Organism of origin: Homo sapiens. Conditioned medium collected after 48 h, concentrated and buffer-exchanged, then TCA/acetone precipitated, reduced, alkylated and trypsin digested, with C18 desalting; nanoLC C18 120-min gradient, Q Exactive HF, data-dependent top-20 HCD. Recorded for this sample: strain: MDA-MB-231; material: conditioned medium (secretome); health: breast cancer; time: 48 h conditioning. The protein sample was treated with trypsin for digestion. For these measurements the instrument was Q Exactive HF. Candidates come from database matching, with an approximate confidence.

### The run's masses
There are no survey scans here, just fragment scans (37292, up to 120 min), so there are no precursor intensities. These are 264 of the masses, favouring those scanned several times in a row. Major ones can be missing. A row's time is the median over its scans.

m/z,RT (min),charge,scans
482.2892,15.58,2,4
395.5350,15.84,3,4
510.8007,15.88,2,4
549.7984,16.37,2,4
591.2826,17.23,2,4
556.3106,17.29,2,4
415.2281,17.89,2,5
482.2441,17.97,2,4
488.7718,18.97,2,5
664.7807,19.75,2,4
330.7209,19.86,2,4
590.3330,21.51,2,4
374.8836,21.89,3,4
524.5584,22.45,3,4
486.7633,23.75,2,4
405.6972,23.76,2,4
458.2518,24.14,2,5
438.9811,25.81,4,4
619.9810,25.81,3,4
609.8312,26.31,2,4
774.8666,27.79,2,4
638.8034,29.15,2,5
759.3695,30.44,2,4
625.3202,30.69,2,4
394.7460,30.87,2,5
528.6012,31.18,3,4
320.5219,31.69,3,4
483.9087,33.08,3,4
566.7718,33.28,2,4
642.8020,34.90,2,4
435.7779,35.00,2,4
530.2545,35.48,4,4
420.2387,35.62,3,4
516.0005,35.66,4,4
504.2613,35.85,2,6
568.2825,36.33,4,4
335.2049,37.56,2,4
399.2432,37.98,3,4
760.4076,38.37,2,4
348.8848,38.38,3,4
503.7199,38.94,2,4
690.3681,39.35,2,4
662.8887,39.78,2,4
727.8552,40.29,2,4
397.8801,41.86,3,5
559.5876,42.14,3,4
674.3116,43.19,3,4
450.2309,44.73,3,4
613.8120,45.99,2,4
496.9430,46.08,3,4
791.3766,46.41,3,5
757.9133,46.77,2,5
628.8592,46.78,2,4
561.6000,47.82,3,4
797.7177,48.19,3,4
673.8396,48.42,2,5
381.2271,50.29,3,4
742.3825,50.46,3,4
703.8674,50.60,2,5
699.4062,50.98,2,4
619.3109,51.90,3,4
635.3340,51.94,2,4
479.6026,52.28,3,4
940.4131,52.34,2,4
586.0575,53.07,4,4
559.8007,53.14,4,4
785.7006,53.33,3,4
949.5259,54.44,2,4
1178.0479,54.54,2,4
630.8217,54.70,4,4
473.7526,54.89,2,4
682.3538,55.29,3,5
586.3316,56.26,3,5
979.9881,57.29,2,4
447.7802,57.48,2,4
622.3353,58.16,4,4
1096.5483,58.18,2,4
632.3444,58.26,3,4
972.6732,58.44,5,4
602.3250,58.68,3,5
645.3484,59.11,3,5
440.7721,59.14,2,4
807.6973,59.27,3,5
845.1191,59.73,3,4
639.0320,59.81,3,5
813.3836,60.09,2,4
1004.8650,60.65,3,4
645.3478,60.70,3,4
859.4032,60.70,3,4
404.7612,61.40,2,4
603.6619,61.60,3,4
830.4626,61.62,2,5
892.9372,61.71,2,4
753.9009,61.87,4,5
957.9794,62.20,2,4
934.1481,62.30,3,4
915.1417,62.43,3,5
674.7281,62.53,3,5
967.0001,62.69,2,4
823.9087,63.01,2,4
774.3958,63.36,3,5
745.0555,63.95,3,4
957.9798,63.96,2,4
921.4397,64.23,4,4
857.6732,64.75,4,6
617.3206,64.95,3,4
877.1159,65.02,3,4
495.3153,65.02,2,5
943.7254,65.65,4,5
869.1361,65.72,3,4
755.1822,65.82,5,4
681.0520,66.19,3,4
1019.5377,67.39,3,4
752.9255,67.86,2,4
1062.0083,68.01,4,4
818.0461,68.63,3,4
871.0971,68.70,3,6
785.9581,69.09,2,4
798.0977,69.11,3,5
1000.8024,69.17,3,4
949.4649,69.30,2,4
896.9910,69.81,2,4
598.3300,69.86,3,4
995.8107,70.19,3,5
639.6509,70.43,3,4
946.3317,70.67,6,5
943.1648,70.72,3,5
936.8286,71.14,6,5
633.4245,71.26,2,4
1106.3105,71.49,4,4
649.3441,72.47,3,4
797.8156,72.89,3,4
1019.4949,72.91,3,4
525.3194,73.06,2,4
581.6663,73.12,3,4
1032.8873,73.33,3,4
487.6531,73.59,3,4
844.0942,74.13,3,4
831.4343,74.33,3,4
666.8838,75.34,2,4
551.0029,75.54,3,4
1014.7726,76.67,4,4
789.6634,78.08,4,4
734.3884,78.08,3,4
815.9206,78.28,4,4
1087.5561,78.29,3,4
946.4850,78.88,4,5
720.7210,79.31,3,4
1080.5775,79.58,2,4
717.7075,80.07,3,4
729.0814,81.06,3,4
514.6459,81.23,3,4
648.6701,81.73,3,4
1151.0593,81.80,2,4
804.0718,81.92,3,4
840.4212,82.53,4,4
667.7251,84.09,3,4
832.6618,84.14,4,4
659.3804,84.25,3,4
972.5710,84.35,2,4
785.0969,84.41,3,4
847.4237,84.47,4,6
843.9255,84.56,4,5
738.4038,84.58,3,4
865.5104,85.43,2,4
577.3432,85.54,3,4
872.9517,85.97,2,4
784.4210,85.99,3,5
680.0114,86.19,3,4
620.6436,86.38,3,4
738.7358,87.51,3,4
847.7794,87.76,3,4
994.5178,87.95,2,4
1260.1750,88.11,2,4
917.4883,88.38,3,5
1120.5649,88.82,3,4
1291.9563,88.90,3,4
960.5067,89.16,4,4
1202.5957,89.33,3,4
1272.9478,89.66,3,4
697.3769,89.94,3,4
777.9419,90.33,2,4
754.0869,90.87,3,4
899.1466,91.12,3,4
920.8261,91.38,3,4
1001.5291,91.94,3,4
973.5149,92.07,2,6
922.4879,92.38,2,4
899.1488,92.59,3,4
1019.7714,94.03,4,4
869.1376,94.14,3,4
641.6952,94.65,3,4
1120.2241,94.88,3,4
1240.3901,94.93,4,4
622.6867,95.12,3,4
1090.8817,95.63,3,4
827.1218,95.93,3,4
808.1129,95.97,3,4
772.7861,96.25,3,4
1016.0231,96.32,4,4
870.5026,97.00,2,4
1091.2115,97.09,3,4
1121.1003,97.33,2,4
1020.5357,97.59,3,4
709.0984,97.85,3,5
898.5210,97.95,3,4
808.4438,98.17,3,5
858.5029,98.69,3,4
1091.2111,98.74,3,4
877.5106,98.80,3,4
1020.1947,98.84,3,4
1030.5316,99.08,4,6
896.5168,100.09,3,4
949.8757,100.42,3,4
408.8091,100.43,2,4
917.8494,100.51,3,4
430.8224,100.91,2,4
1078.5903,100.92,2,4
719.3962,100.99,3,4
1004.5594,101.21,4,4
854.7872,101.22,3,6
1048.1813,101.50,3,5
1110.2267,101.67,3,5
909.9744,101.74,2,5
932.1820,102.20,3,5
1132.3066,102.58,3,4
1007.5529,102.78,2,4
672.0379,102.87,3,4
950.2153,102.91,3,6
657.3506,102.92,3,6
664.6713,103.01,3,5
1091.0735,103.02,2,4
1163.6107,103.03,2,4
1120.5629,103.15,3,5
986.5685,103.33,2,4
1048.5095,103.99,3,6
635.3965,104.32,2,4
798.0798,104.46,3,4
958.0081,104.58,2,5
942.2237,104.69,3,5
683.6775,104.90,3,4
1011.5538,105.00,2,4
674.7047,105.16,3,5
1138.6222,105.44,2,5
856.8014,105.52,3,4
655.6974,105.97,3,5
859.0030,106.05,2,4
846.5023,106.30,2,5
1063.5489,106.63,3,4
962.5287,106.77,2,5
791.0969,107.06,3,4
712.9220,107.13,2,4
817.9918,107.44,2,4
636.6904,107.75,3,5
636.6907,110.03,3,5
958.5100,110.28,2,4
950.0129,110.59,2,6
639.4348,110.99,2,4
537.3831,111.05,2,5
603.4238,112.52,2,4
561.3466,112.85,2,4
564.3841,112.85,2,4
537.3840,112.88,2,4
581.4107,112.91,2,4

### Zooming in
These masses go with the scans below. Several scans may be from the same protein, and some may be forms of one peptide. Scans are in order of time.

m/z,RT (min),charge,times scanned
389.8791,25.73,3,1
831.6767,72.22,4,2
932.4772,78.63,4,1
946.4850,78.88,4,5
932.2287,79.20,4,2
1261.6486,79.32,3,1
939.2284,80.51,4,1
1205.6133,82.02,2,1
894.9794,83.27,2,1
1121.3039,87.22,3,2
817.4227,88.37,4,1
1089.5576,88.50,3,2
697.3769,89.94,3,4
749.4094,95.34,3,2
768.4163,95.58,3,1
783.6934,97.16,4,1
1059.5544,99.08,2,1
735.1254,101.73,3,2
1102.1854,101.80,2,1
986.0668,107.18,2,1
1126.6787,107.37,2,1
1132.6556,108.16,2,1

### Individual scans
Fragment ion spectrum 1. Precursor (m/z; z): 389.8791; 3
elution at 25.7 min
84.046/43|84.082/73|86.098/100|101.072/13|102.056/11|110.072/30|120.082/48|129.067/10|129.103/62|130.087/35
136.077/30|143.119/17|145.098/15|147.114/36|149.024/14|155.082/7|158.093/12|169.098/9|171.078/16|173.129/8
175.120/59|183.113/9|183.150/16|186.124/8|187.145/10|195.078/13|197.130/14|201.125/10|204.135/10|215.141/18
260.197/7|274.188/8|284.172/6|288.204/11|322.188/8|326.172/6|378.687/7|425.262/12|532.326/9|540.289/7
Rank 1: LQAVTDDHIR (moderate)
Protein: Flavin reductase (NADPH) (BLVRB, P30043), if the peptide is right
Fragment annotation: 86.098 immonium L/I, 175.120 y1, 84.046 immonium Q-NH3, 110.072 immonium H, 101.072 immonium Q, 158.093 y1-NH3, 425.262 y3, 288.204 y2, 378.687 y6++, 540.289 y4

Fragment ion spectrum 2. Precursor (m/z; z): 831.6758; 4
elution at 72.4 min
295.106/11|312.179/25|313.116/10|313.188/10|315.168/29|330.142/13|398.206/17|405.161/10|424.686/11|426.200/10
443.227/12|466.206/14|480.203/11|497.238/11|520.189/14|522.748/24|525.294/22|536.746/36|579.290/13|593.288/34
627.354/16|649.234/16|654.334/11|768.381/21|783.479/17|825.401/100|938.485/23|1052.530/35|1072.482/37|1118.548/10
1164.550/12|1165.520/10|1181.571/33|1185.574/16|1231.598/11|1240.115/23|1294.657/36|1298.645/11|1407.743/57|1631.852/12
Rank 1: unknown

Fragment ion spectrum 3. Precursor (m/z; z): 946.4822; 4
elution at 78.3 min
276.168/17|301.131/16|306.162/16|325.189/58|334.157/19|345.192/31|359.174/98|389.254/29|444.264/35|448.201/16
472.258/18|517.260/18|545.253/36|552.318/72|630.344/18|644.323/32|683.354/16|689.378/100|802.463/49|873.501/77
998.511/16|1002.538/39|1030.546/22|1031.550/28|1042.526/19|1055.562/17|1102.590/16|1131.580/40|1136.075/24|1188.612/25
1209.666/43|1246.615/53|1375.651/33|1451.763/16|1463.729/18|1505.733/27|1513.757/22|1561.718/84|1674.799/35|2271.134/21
Rank 1: IPNFWVTTFVNH(+57.02)PQVSALLGEEDEEALHYLTR (weak)
Protein: Protein SET (SET, Q01105), if the peptide is right
Fragment annotation: 689.378 y5, 359.174 int(PNF), 1561.718 y13, 873.501 y7, 552.318 y4, 325.189 b3, 1246.615 y10, 802.463 y6, 1131.580 y9, 1002.538 y8, 545.253 int(PNFW), 1674.799 y14, 444.264 a4, 1375.651 y11, 644.323 int(PNFWV), 345.192 y5++, 389.254 y3, 1188.612 b10-NH3, 1513.757 b12, 1042.526 y27+++, 334.157 int(FW), 472.258 b4, 276.168 y2, 448.201 int(NFW), 998.511 b17++, 301.131 int(HY), 306.162 int(FW-CO), 1102.590 b19-H2O++

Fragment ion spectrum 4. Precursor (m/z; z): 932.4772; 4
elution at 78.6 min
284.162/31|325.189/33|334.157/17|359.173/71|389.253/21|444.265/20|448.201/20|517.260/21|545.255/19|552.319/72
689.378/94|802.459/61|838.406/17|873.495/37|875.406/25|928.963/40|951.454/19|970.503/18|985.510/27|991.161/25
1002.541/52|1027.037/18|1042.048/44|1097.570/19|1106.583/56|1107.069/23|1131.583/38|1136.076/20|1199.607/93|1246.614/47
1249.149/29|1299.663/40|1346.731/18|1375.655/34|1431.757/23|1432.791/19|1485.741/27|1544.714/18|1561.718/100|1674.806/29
Rank 1: IPNFWVTTFVN(+0.98)HPQVSALLGEEDEEALHYLTR (weak) / IPNFWVTTFVNHPQ(+0.98)VSALLGEEDEEALHYLTR (very weak)
Positional isomers that this scan does not fully resolve.
Protein: Protein SET (SET, Q01105)
Fragment annotation, assuming the first: 1561.718 y13, 689.378 y5, 552.319 y4, 359.173 int(PNF), 802.459 y6, 1106.583 b9, 1002.541 y8, 1246.614 y10, 1131.583 y9, 873.495 y7, 1375.655 y11, 325.189 b3, 1674.806 y14, 1485.741 y26++, 985.510 y8-NH3, 389.253 y3, 448.201 int(NFW), 545.255 int(PNFW), 1027.037 b18++, 970.503 b17++, 1544.714 y13-NH3, 334.157 int(FW)

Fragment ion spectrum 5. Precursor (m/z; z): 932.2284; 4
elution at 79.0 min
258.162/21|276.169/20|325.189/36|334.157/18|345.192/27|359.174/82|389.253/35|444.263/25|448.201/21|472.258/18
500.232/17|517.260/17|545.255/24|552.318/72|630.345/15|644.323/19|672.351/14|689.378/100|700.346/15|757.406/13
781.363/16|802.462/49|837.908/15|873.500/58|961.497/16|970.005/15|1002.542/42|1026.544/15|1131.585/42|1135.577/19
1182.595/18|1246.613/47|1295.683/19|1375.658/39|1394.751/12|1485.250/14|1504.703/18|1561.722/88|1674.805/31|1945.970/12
Rank 1: IPNFWVTTFVNHPQVSALLGEEDEEALHYLTR (very strong)
Protein: Protein SET (SET, Q01105)
Fragment annotation: 689.378 y5, 1561.722 y13, 359.174 int(PNF), 552.318 y4, 873.500 y7, 802.462 y6, 1246.613 y10, 1002.542 y8, 1131.585 y9, 1375.658 y11, 325.189 b3, 389.253 y3, 1674.805 y14, 345.192 y5++, 444.263 a4, 545.255 int(PNFW), 448.201 int(NFW), 276.169 y2, 644.323 int(PNFWV), 1135.577 y20++, 472.258 b4, 334.157 int(FW), 1504.703 y12, 781.363 y13++, 961.497 b17-NH3++, 1026.544 b18++, 837.908 y14++, 970.005 b17++, 672.351 y5-NH3, 1485.250 y26++, 757.406 b6, 1945.970 y17

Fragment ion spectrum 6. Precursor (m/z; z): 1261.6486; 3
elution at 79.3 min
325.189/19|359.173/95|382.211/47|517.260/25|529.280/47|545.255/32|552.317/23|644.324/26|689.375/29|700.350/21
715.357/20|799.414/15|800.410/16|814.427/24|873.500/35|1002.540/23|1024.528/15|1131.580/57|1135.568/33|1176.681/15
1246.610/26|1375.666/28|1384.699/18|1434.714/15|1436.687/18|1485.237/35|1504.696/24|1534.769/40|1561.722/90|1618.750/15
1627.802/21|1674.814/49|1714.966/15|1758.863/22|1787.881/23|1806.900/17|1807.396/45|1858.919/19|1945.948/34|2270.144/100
Against scan 5, the neutral mass is about 57.04 Da heavier. Shared peaks include scan 5's y10, y11, y12, y13, y14, y17, y20++ and y26++. Shifted by that mass: scan 5's b6 to 814.427.
Rank 1: (+57.02)-IPNFWVTTFVNHPQVSALLGEEDEEALHYLTR (strong)
Protein: Protein SET (SET, Q01105)
Fragment annotation: 2270.144 y20, 359.173 int(PNF), 1561.722 y13, 1131.580 y9, 1674.814 y14, 382.211 b3, 529.280 b4, 1807.396 y31++ isotope, 1534.769 y27++, 873.500 y7, 1485.237 y26++, 1945.948 y17, 1135.568 y20++, 545.255 int(PNFW), 689.375 y5, 1375.666 y11, 644.324 int(PNFWV), 1246.610 y10, 814.427 b6, 1504.696 y12, 1002.540 y8, 552.317 y4, 1787.881 y15, 1627.802 y28++, 715.357 b5, 1858.919 y16, 325.189 int(PQV), 1806.900 y31++, 1434.714 y25++

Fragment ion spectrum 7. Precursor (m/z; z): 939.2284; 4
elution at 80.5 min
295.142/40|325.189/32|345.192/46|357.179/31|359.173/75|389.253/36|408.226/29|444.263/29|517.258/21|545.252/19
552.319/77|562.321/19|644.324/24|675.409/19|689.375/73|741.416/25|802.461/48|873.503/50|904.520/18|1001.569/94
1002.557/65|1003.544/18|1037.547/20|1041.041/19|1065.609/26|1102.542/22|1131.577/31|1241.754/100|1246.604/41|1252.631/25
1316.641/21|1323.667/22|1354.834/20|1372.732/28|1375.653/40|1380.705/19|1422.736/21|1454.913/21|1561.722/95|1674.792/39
Rank 1: IPNFWVTTFVNHPQVS(+27.99)ALLGEEDEEALHYLTR (very weak) / IPNFWVT(+27.99)TFVNHPQVSALLGEEDEEALHYLTR (very weak) / IPNFWVTT(+27.99)FVNHPQVSALLGEEDEEALHYLTR (very weak)
Positional isomers that this scan does not fully resolve.
Protein: Protein SET (SET, Q01105), if the peptide is right
Fragment annotation, assuming the first: 1561.722 y13, 552.319 y4, 359.173 int(PNF), 689.375 y5, 873.503 y7, 802.461 y6, 345.192 y5++, 1246.604 y10, 1375.653 y11, 1674.792 y14, 389.253 y3, 325.189 b3, 1131.577 y9, 644.324 int(PNFWV), 545.252 int(PNFW)

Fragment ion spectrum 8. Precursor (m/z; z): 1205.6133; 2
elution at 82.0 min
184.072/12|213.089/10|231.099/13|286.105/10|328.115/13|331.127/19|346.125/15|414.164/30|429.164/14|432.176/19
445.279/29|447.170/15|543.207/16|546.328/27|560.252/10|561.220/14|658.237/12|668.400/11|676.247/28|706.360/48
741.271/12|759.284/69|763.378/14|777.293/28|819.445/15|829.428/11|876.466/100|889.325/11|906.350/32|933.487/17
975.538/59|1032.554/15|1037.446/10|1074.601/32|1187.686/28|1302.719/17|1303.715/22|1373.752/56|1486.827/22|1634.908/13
Rank 1: NNLSYDC(+57.02)IGRLEVGTETIIDK (weak)
Protein: Hydroxymethylglutaryl-CoA synthase, cytoplasmic (HMGCS1, Q01581), if the peptide is right
Fragment annotation: 876.466 y8, 975.538 y9, 1373.752 y12, 819.445 y7, 1037.446 b9

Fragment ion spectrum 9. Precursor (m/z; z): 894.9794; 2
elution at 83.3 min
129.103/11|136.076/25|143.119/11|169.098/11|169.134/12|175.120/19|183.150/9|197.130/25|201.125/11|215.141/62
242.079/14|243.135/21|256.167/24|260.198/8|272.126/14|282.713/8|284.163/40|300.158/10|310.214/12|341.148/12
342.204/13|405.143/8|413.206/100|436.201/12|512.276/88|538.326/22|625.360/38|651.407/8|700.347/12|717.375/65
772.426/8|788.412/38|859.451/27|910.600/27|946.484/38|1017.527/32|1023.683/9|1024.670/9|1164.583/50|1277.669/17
Rank 1: (+42.01)-AGLEVLFASAAPAITC(+57.02)R (very strong)
Protein: Proteasome inhibitor PI31 subunit (PSMF1, Q92530)
Fragment annotation: 413.206 b4, 512.276 b5, 717.375 y6, 215.141 int(IT), 1164.583 y11, 284.163 b3, 946.484 y9, 625.360 b6, 788.412 y7, 1017.527 y10, 859.451 y8, 197.130 int(IT-H2O), 256.167 a3, 243.135 int(LE), 175.120 y1, 1277.669 y12, 342.204 int(LEV), 700.347 y6-NH3, 436.201 y3, 169.098 int(AP), 300.158 int(GLE), 772.426 b7

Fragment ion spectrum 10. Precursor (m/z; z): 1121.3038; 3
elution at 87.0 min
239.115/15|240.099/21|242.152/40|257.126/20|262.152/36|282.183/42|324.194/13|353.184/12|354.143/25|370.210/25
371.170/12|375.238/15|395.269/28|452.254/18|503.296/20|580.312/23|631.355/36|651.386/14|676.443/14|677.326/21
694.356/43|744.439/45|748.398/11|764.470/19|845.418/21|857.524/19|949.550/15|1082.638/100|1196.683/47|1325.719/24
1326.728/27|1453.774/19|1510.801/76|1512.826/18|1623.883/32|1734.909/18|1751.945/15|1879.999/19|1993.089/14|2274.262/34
Rank 1: (-17.03)-QVIQQNPALLPALLQQLGQENPQLLQQISR (very strong)
Protein: UV excision repair protein RAD23 homolog A (RAD23A, P54725)
Fragment annotation: 1082.638 y9, 1510.801 y13, 1196.683 y10, 744.439 y6, 694.356 b6, 282.183 int(PAL), 242.152 int(IQ), 262.152 y2, 631.355 y5, 2274.262 y20, 1623.883 y14, 395.269 int(PALL), 1326.728 y11 isotope, 370.210 int(IQQ), 1325.719 y11, 580.312 b5, 845.418 b8-NH3, 677.326 b6-NH3, 257.126 int(QQ), 503.296 y4, 1879.999 y16, 1453.774 y12, 857.524 y7, 452.254 b4, 1734.909 y15-NH3, 375.238 y3, 1751.945 y15, 1993.089 y17, 651.386 int(PALLQQ), 324.194 b3, 371.170 int(QQN)

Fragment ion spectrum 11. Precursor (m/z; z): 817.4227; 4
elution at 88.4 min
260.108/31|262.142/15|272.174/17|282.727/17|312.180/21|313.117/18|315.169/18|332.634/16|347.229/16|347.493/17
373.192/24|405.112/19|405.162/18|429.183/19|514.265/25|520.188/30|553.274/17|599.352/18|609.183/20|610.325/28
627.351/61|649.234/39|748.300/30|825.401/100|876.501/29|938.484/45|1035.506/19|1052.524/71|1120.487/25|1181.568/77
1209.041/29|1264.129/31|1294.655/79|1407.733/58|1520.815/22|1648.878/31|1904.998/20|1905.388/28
Rank 1: ALQSNIIPFC(+57.02)DEVMQLLLENLGNENVHR (strong)
Protein: Importin subunit beta-1 (KPNB1, Q14974)
Fragment annotation: 825.401 y7, 1294.655 y11, 1181.568 y10, 1052.524 y9, 627.351 b6, 1407.733 y12, 938.484 y8, 649.234 int(PFC(+57.02)DE), 1264.129 y21++, 1648.878 y14, 260.108 int(MQ), 748.300 int(PFC(+57.02)DEV), 520.188 int(PFC(+57.02)D), 610.325 b6-NH3, 514.265 b5, 373.192 int(MQL), 1520.815 y13, 312.180 y2, 405.112 int(C(+57.02)DE), 1035.506 y9-NH3, 315.169 int(SNI), 599.352 a6, 405.162 int(PFC(+57.02))

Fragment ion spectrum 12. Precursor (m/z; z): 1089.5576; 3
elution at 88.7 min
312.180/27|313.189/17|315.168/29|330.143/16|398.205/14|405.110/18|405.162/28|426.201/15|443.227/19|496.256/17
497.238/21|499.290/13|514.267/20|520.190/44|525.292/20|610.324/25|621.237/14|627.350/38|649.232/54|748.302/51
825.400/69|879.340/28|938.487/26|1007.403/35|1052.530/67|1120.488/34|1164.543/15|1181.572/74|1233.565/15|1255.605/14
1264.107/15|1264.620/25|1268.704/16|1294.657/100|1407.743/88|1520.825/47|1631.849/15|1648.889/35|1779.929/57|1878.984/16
The same neutral mass as scan 11, at another charge and at about the same time. The peaks in common include scan 11's y8, y9, y10, y11, y12, y13, y14 and y21++.
Rank 1: ALQSNIIPFC(+57.02)DEVMQLLLENLGNENVHR (very strong)
Protein: Importin subunit beta-1 (KPNB1, Q14974)
Fragment annotation: 1294.657 y11, 1407.743 y12, 1181.572 y10, 825.400 y7, 1052.530 y9, 1779.929 y15, 649.232 int(PFC(+57.02)DE), 748.302 int(PFC(+57.02)DEV), 1520.825 y13, 520.190 int(PFC(+57.02)D), 627.350 b6, 1648.889 y14, 315.168 int(SNI), 405.162 int(PFC(+57.02)), 312.180 y2, 938.487 y8, 610.324 b6-NH3, 497.238 b5-NH3, 514.267 b5, 525.292 y4, 443.227 int(LQSN), 405.110 int(C(+57.02)DE), 313.189 b3, 496.256 b5-H2O, 1878.984 y16, 330.143 int(QSN), 1164.543 y10-NH3, 1631.849 y14-NH3, 1264.107 y21++, 1255.605 y21-NH3++

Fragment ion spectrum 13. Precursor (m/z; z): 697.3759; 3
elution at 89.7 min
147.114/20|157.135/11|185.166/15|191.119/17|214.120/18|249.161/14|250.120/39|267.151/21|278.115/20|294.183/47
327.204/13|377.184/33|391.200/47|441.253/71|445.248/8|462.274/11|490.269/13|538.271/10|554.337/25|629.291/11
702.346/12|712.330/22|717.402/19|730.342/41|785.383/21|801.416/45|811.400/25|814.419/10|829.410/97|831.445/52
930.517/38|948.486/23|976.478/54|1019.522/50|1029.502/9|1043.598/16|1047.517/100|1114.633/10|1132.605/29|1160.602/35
Rank 1: ELDRDTVFALVNYIFFK (very strong)
Protein: Alpha-1-antitrypsin (SERPINA1, P01009)
Fragment annotation: 1047.517 b9, 829.410 b7, 441.253 y3, 976.478 b8, 831.445 y6, 1019.522 a9, 294.183 y2, 391.200 int(NYI), 801.416 a7, 730.342 b6, 250.120 int(NY-CO), 930.517 y7, 1160.602 b10, 377.184 int(VNY), 1132.605 a10, 811.400 b7-H2O, 554.337 y4, 948.486 a8, 712.330 b6-H2O, 278.115 int(NY), 147.114 y1, 717.402 y5, 214.120 int(VN), 1043.598 y8, 327.204 int(LVN), 490.269 int(LVNY), 702.346 a6, 629.291 b5, 538.271 int(NYIF), 814.419 y6-NH3, 1114.633 y9, 1029.502 b9-H2O

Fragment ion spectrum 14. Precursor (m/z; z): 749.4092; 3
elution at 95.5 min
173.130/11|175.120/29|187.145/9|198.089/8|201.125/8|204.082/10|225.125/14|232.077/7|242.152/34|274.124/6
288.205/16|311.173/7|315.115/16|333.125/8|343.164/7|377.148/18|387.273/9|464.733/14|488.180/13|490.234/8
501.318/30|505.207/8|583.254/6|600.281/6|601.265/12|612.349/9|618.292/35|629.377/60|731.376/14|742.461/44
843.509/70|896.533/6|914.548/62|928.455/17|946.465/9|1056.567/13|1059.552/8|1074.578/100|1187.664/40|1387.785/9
Rank 1: IQFNDLQSLLC(+57.02)ATLQNVLR (very strong)
Protein: Importin subunit beta-1 (KPNB1, Q14974)
Fragment annotation: 1074.578 y9, 843.509 y7, 914.548 y8, 629.377 y5, 742.461 y6, 1187.664 y10, 618.292 b5, 242.152 b2, 501.318 y4, 175.120 y1, 377.148 int(FND), 928.455 b8-H2O, 315.115 int(C(+57.02)AT-H2O), 288.205 y2, 225.125 b2-NH3, 731.376 b6, 1056.567 y9-H2O, 601.265 b5-NH3, 173.130 int(SL-CO), 204.082 int(C(+57.02)A-CO), 1387.785 y12, 946.465 b8, 612.349 y5-NH3, 387.273 y3, 505.207 int(QFND), 333.125 int(C(+57.02)AT), 1059.552 b9, 490.234 int(FNDL), 201.125 int(SL), 343.164 int(NDL), 232.077 int(C(+57.02)A), 600.281 b5-H2O, 274.124 int(LC(+57.02)), 896.533 y8-H2O

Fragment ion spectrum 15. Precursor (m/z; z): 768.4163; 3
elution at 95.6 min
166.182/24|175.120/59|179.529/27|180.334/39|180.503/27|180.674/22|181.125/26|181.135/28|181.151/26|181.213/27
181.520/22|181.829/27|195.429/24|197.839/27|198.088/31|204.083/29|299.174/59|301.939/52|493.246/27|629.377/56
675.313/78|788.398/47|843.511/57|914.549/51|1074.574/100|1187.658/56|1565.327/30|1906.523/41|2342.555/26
Compared with scan 14, the neutral mass is about 57.02 Da heavier. The peaks in common include that scan's y1, y5, y7, y8, y9 and y10. Shifted by that mass: scan 14's b2 to 299.174, b5 to 675.313, b6 to 788.398.
Rank 1: (+57.02)-IQFNDLQSLLC(+57.02)ATLQNVLR (moderate)
Protein: Importin subunit beta-1 (KPNB1, Q14974), if the peptide is right
Fragment annotation: 1074.574 y9, 675.313 b5, 299.174 b2, 175.120 y1, 843.511 y7, 629.377 y5, 1187.658 y10, 914.549 y8, 788.398 b6

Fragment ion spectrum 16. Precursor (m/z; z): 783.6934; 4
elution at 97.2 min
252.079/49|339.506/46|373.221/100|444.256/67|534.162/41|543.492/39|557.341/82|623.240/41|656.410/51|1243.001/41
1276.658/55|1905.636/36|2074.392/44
Rank 1: TATFAISILQQLEIEFKETQALVLAPTR (weak)
Protein: Eukaryotic initiation factor 4A-II (EIF4A2, Q14240), if the peptide is right
Fragment annotation: 373.221 y3, 557.341 y5, 444.256 y4, 656.410 y6

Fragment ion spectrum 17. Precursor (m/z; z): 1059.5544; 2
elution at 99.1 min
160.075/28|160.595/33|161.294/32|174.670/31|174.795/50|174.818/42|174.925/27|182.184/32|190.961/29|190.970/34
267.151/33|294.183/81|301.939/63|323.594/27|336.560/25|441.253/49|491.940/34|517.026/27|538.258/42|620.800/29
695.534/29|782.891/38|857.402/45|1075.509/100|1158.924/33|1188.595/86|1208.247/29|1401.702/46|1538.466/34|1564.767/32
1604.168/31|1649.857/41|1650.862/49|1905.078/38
Rank 1: not identified

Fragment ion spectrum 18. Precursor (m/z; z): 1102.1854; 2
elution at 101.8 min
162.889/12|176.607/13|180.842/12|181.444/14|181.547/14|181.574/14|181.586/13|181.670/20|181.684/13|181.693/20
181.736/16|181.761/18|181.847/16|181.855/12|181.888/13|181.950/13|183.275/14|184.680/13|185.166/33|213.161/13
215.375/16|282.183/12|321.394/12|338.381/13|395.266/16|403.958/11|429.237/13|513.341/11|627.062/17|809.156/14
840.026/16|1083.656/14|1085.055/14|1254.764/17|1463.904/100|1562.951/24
Rank 1: IVLSLDVPIGLLQILLEQAR (weak)
Protein: Urocortin-2 (UCN2, Q96RP3), if the peptide is right
Fragment annotation: 1463.904 y13, 185.166 a2, 1562.951 y14, 395.266 b4-H2O, 1083.656 y9, 213.161 b2, 429.237 int(LSLD)

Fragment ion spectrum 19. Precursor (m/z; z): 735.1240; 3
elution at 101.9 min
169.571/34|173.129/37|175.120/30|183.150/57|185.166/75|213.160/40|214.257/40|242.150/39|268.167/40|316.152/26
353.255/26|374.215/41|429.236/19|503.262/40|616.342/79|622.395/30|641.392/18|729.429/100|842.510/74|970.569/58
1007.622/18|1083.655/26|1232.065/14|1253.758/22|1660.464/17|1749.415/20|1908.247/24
Rank 1: IVLSLDVPIGLLQILLEQAR (very strong)
Protein: Urocortin-2 (UCN2, Q96RP3)
Fragment annotation: 729.429 y6, 616.342 y5, 185.166 a2, 842.510 y7, 970.569 y8, 374.215 y3, 213.160 b2, 268.167 int(PIG), 503.262 y4, 242.150 int(LQ), 622.395 int(PIGLLQ), 175.120 y1, 1083.655 y9, 316.152 int(SLD), 1253.758 y11, 429.236 int(LSLD), 641.392 b6, 1007.622 b10

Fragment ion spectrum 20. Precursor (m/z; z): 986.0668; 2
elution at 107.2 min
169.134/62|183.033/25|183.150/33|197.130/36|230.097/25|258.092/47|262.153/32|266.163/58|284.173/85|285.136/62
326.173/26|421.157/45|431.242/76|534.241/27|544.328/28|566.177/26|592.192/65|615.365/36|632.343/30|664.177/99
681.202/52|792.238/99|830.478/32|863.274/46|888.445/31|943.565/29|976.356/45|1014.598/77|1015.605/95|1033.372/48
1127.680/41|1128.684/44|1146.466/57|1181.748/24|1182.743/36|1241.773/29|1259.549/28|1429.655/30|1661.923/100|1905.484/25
Rank 1: VPIPC(+57.02)YLIALVVGALESR with an M+1 precursor (strong)
Protein: Leukotriene A-4 hydrolase (LTA4H, P09960)
Fragment annotation: 1015.605 y10 isotope, 1014.598 y10, 169.134 a2, 1128.684 y11 isotope, 1127.680 y11, 197.130 b2, 830.478 y8, 262.153 y2, 632.343 y6, 943.565 y9

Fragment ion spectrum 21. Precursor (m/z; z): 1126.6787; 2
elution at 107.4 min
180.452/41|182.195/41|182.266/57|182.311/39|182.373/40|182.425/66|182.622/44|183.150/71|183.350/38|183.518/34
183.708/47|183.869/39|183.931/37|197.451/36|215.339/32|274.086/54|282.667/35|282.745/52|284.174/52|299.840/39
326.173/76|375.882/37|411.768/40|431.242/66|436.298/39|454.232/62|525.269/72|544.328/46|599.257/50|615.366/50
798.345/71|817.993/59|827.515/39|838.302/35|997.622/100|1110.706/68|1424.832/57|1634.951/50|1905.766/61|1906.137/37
Rank 1: unknown

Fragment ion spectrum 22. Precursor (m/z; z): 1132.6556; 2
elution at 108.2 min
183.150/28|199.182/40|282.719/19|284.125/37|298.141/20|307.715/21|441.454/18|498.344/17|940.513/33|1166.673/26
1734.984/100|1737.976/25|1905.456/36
Rank 1: QALLQLC(+57.02)LLLC(+57.02)HRFPLIR (weak)
Protein: Tubulin-specific chaperone D (TBCD, Q9BTW9), if the peptide is right
Fragment annotation: 940.513 b8, 1166.673 b10, 498.344 y4

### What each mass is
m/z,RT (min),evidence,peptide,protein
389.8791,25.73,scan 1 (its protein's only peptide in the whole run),LQAVTDDHIR (uncertain),"BLVRB, if the peptide is right (rests on one peptide)"
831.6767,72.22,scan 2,unknown,-
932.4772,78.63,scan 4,IPNFWVTTFVN(+0.98)HPQVSALLGEEDEEALHYLTR (site uncertain),SET
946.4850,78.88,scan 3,IPNFWVTTFVNH(+57.02)PQVSALLGEEDEEALHYLTR (uncertain),"SET, if the peptide is right"
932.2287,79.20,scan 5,IPNFWVTTFVNHPQVSALLGEEDEEALHYLTR,SET
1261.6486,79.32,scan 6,(+57.02)-IPNFWVTTFVNHPQVSALLGEEDEEALHYLTR,SET
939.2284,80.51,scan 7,IPNFWVTTFVNHPQVS(+27.99)ALLGEEDEEALHYLTR (only a guess),"SET, if the peptide is right"
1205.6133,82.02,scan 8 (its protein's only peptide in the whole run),NNLSYDC(+57.02)IGRLEVGTETIIDK (uncertain),"HMGCS1, if the peptide is right (rests on one peptide)"
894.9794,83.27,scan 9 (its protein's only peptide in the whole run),(+42.01)-AGLEVLFASAAPAITC(+57.02)R,PSMF1 (rests on one peptide)
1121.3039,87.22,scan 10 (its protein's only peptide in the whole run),(-17.03)-QVIQQNPALLPALLQQLGQENPQLLQQISR,RAD23A (rests on one peptide)
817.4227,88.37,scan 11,ALQSNIIPFC(+57.02)DEVMQLLLENLGNENVHR,KPNB1
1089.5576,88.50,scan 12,ALQSNIIPFC(+57.02)DEVMQLLLENLGNENVHR,KPNB1
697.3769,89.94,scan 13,ELDRDTVFALVNYIFFK,SERPINA1
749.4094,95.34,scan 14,IQFNDLQSLLC(+57.02)ATLQNVLR,KPNB1
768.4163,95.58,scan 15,(+57.02)-IQFNDLQSLLC(+57.02)ATLQNVLR (uncertain),"KPNB1, if the peptide is right"
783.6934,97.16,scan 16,TATFAISILQQLEIEFKETQALVLAPTR (uncertain),"EIF4A2, if the peptide is right"
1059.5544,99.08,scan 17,unknown,-
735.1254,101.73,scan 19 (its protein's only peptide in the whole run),IVLSLDVPIGLLQILLEQAR,UCN2 (rests on one peptide)
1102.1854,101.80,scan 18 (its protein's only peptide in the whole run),IVLSLDVPIGLLQILLEQAR (uncertain),"UCN2, if the peptide is right (rests on one peptide)"
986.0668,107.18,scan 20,VPIPC(+57.02)YLIALVVGALESR with an M+1 precursor,LTA4H
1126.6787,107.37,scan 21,unknown,-
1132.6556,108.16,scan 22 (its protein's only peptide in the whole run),QALLQLC(+57.02)LLLC(+57.02)HRFPLIR (uncertain),"TBCD, if the peptide is right (rests on one peptide)"

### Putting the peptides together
- Scans 11, 12 and 14: 2 peptides of Importin subunit beta-1 (KPNB1, Q14974). These scans cover residues 575-593 and 680-707 of its 876 residues. Scan 15 may belong here too.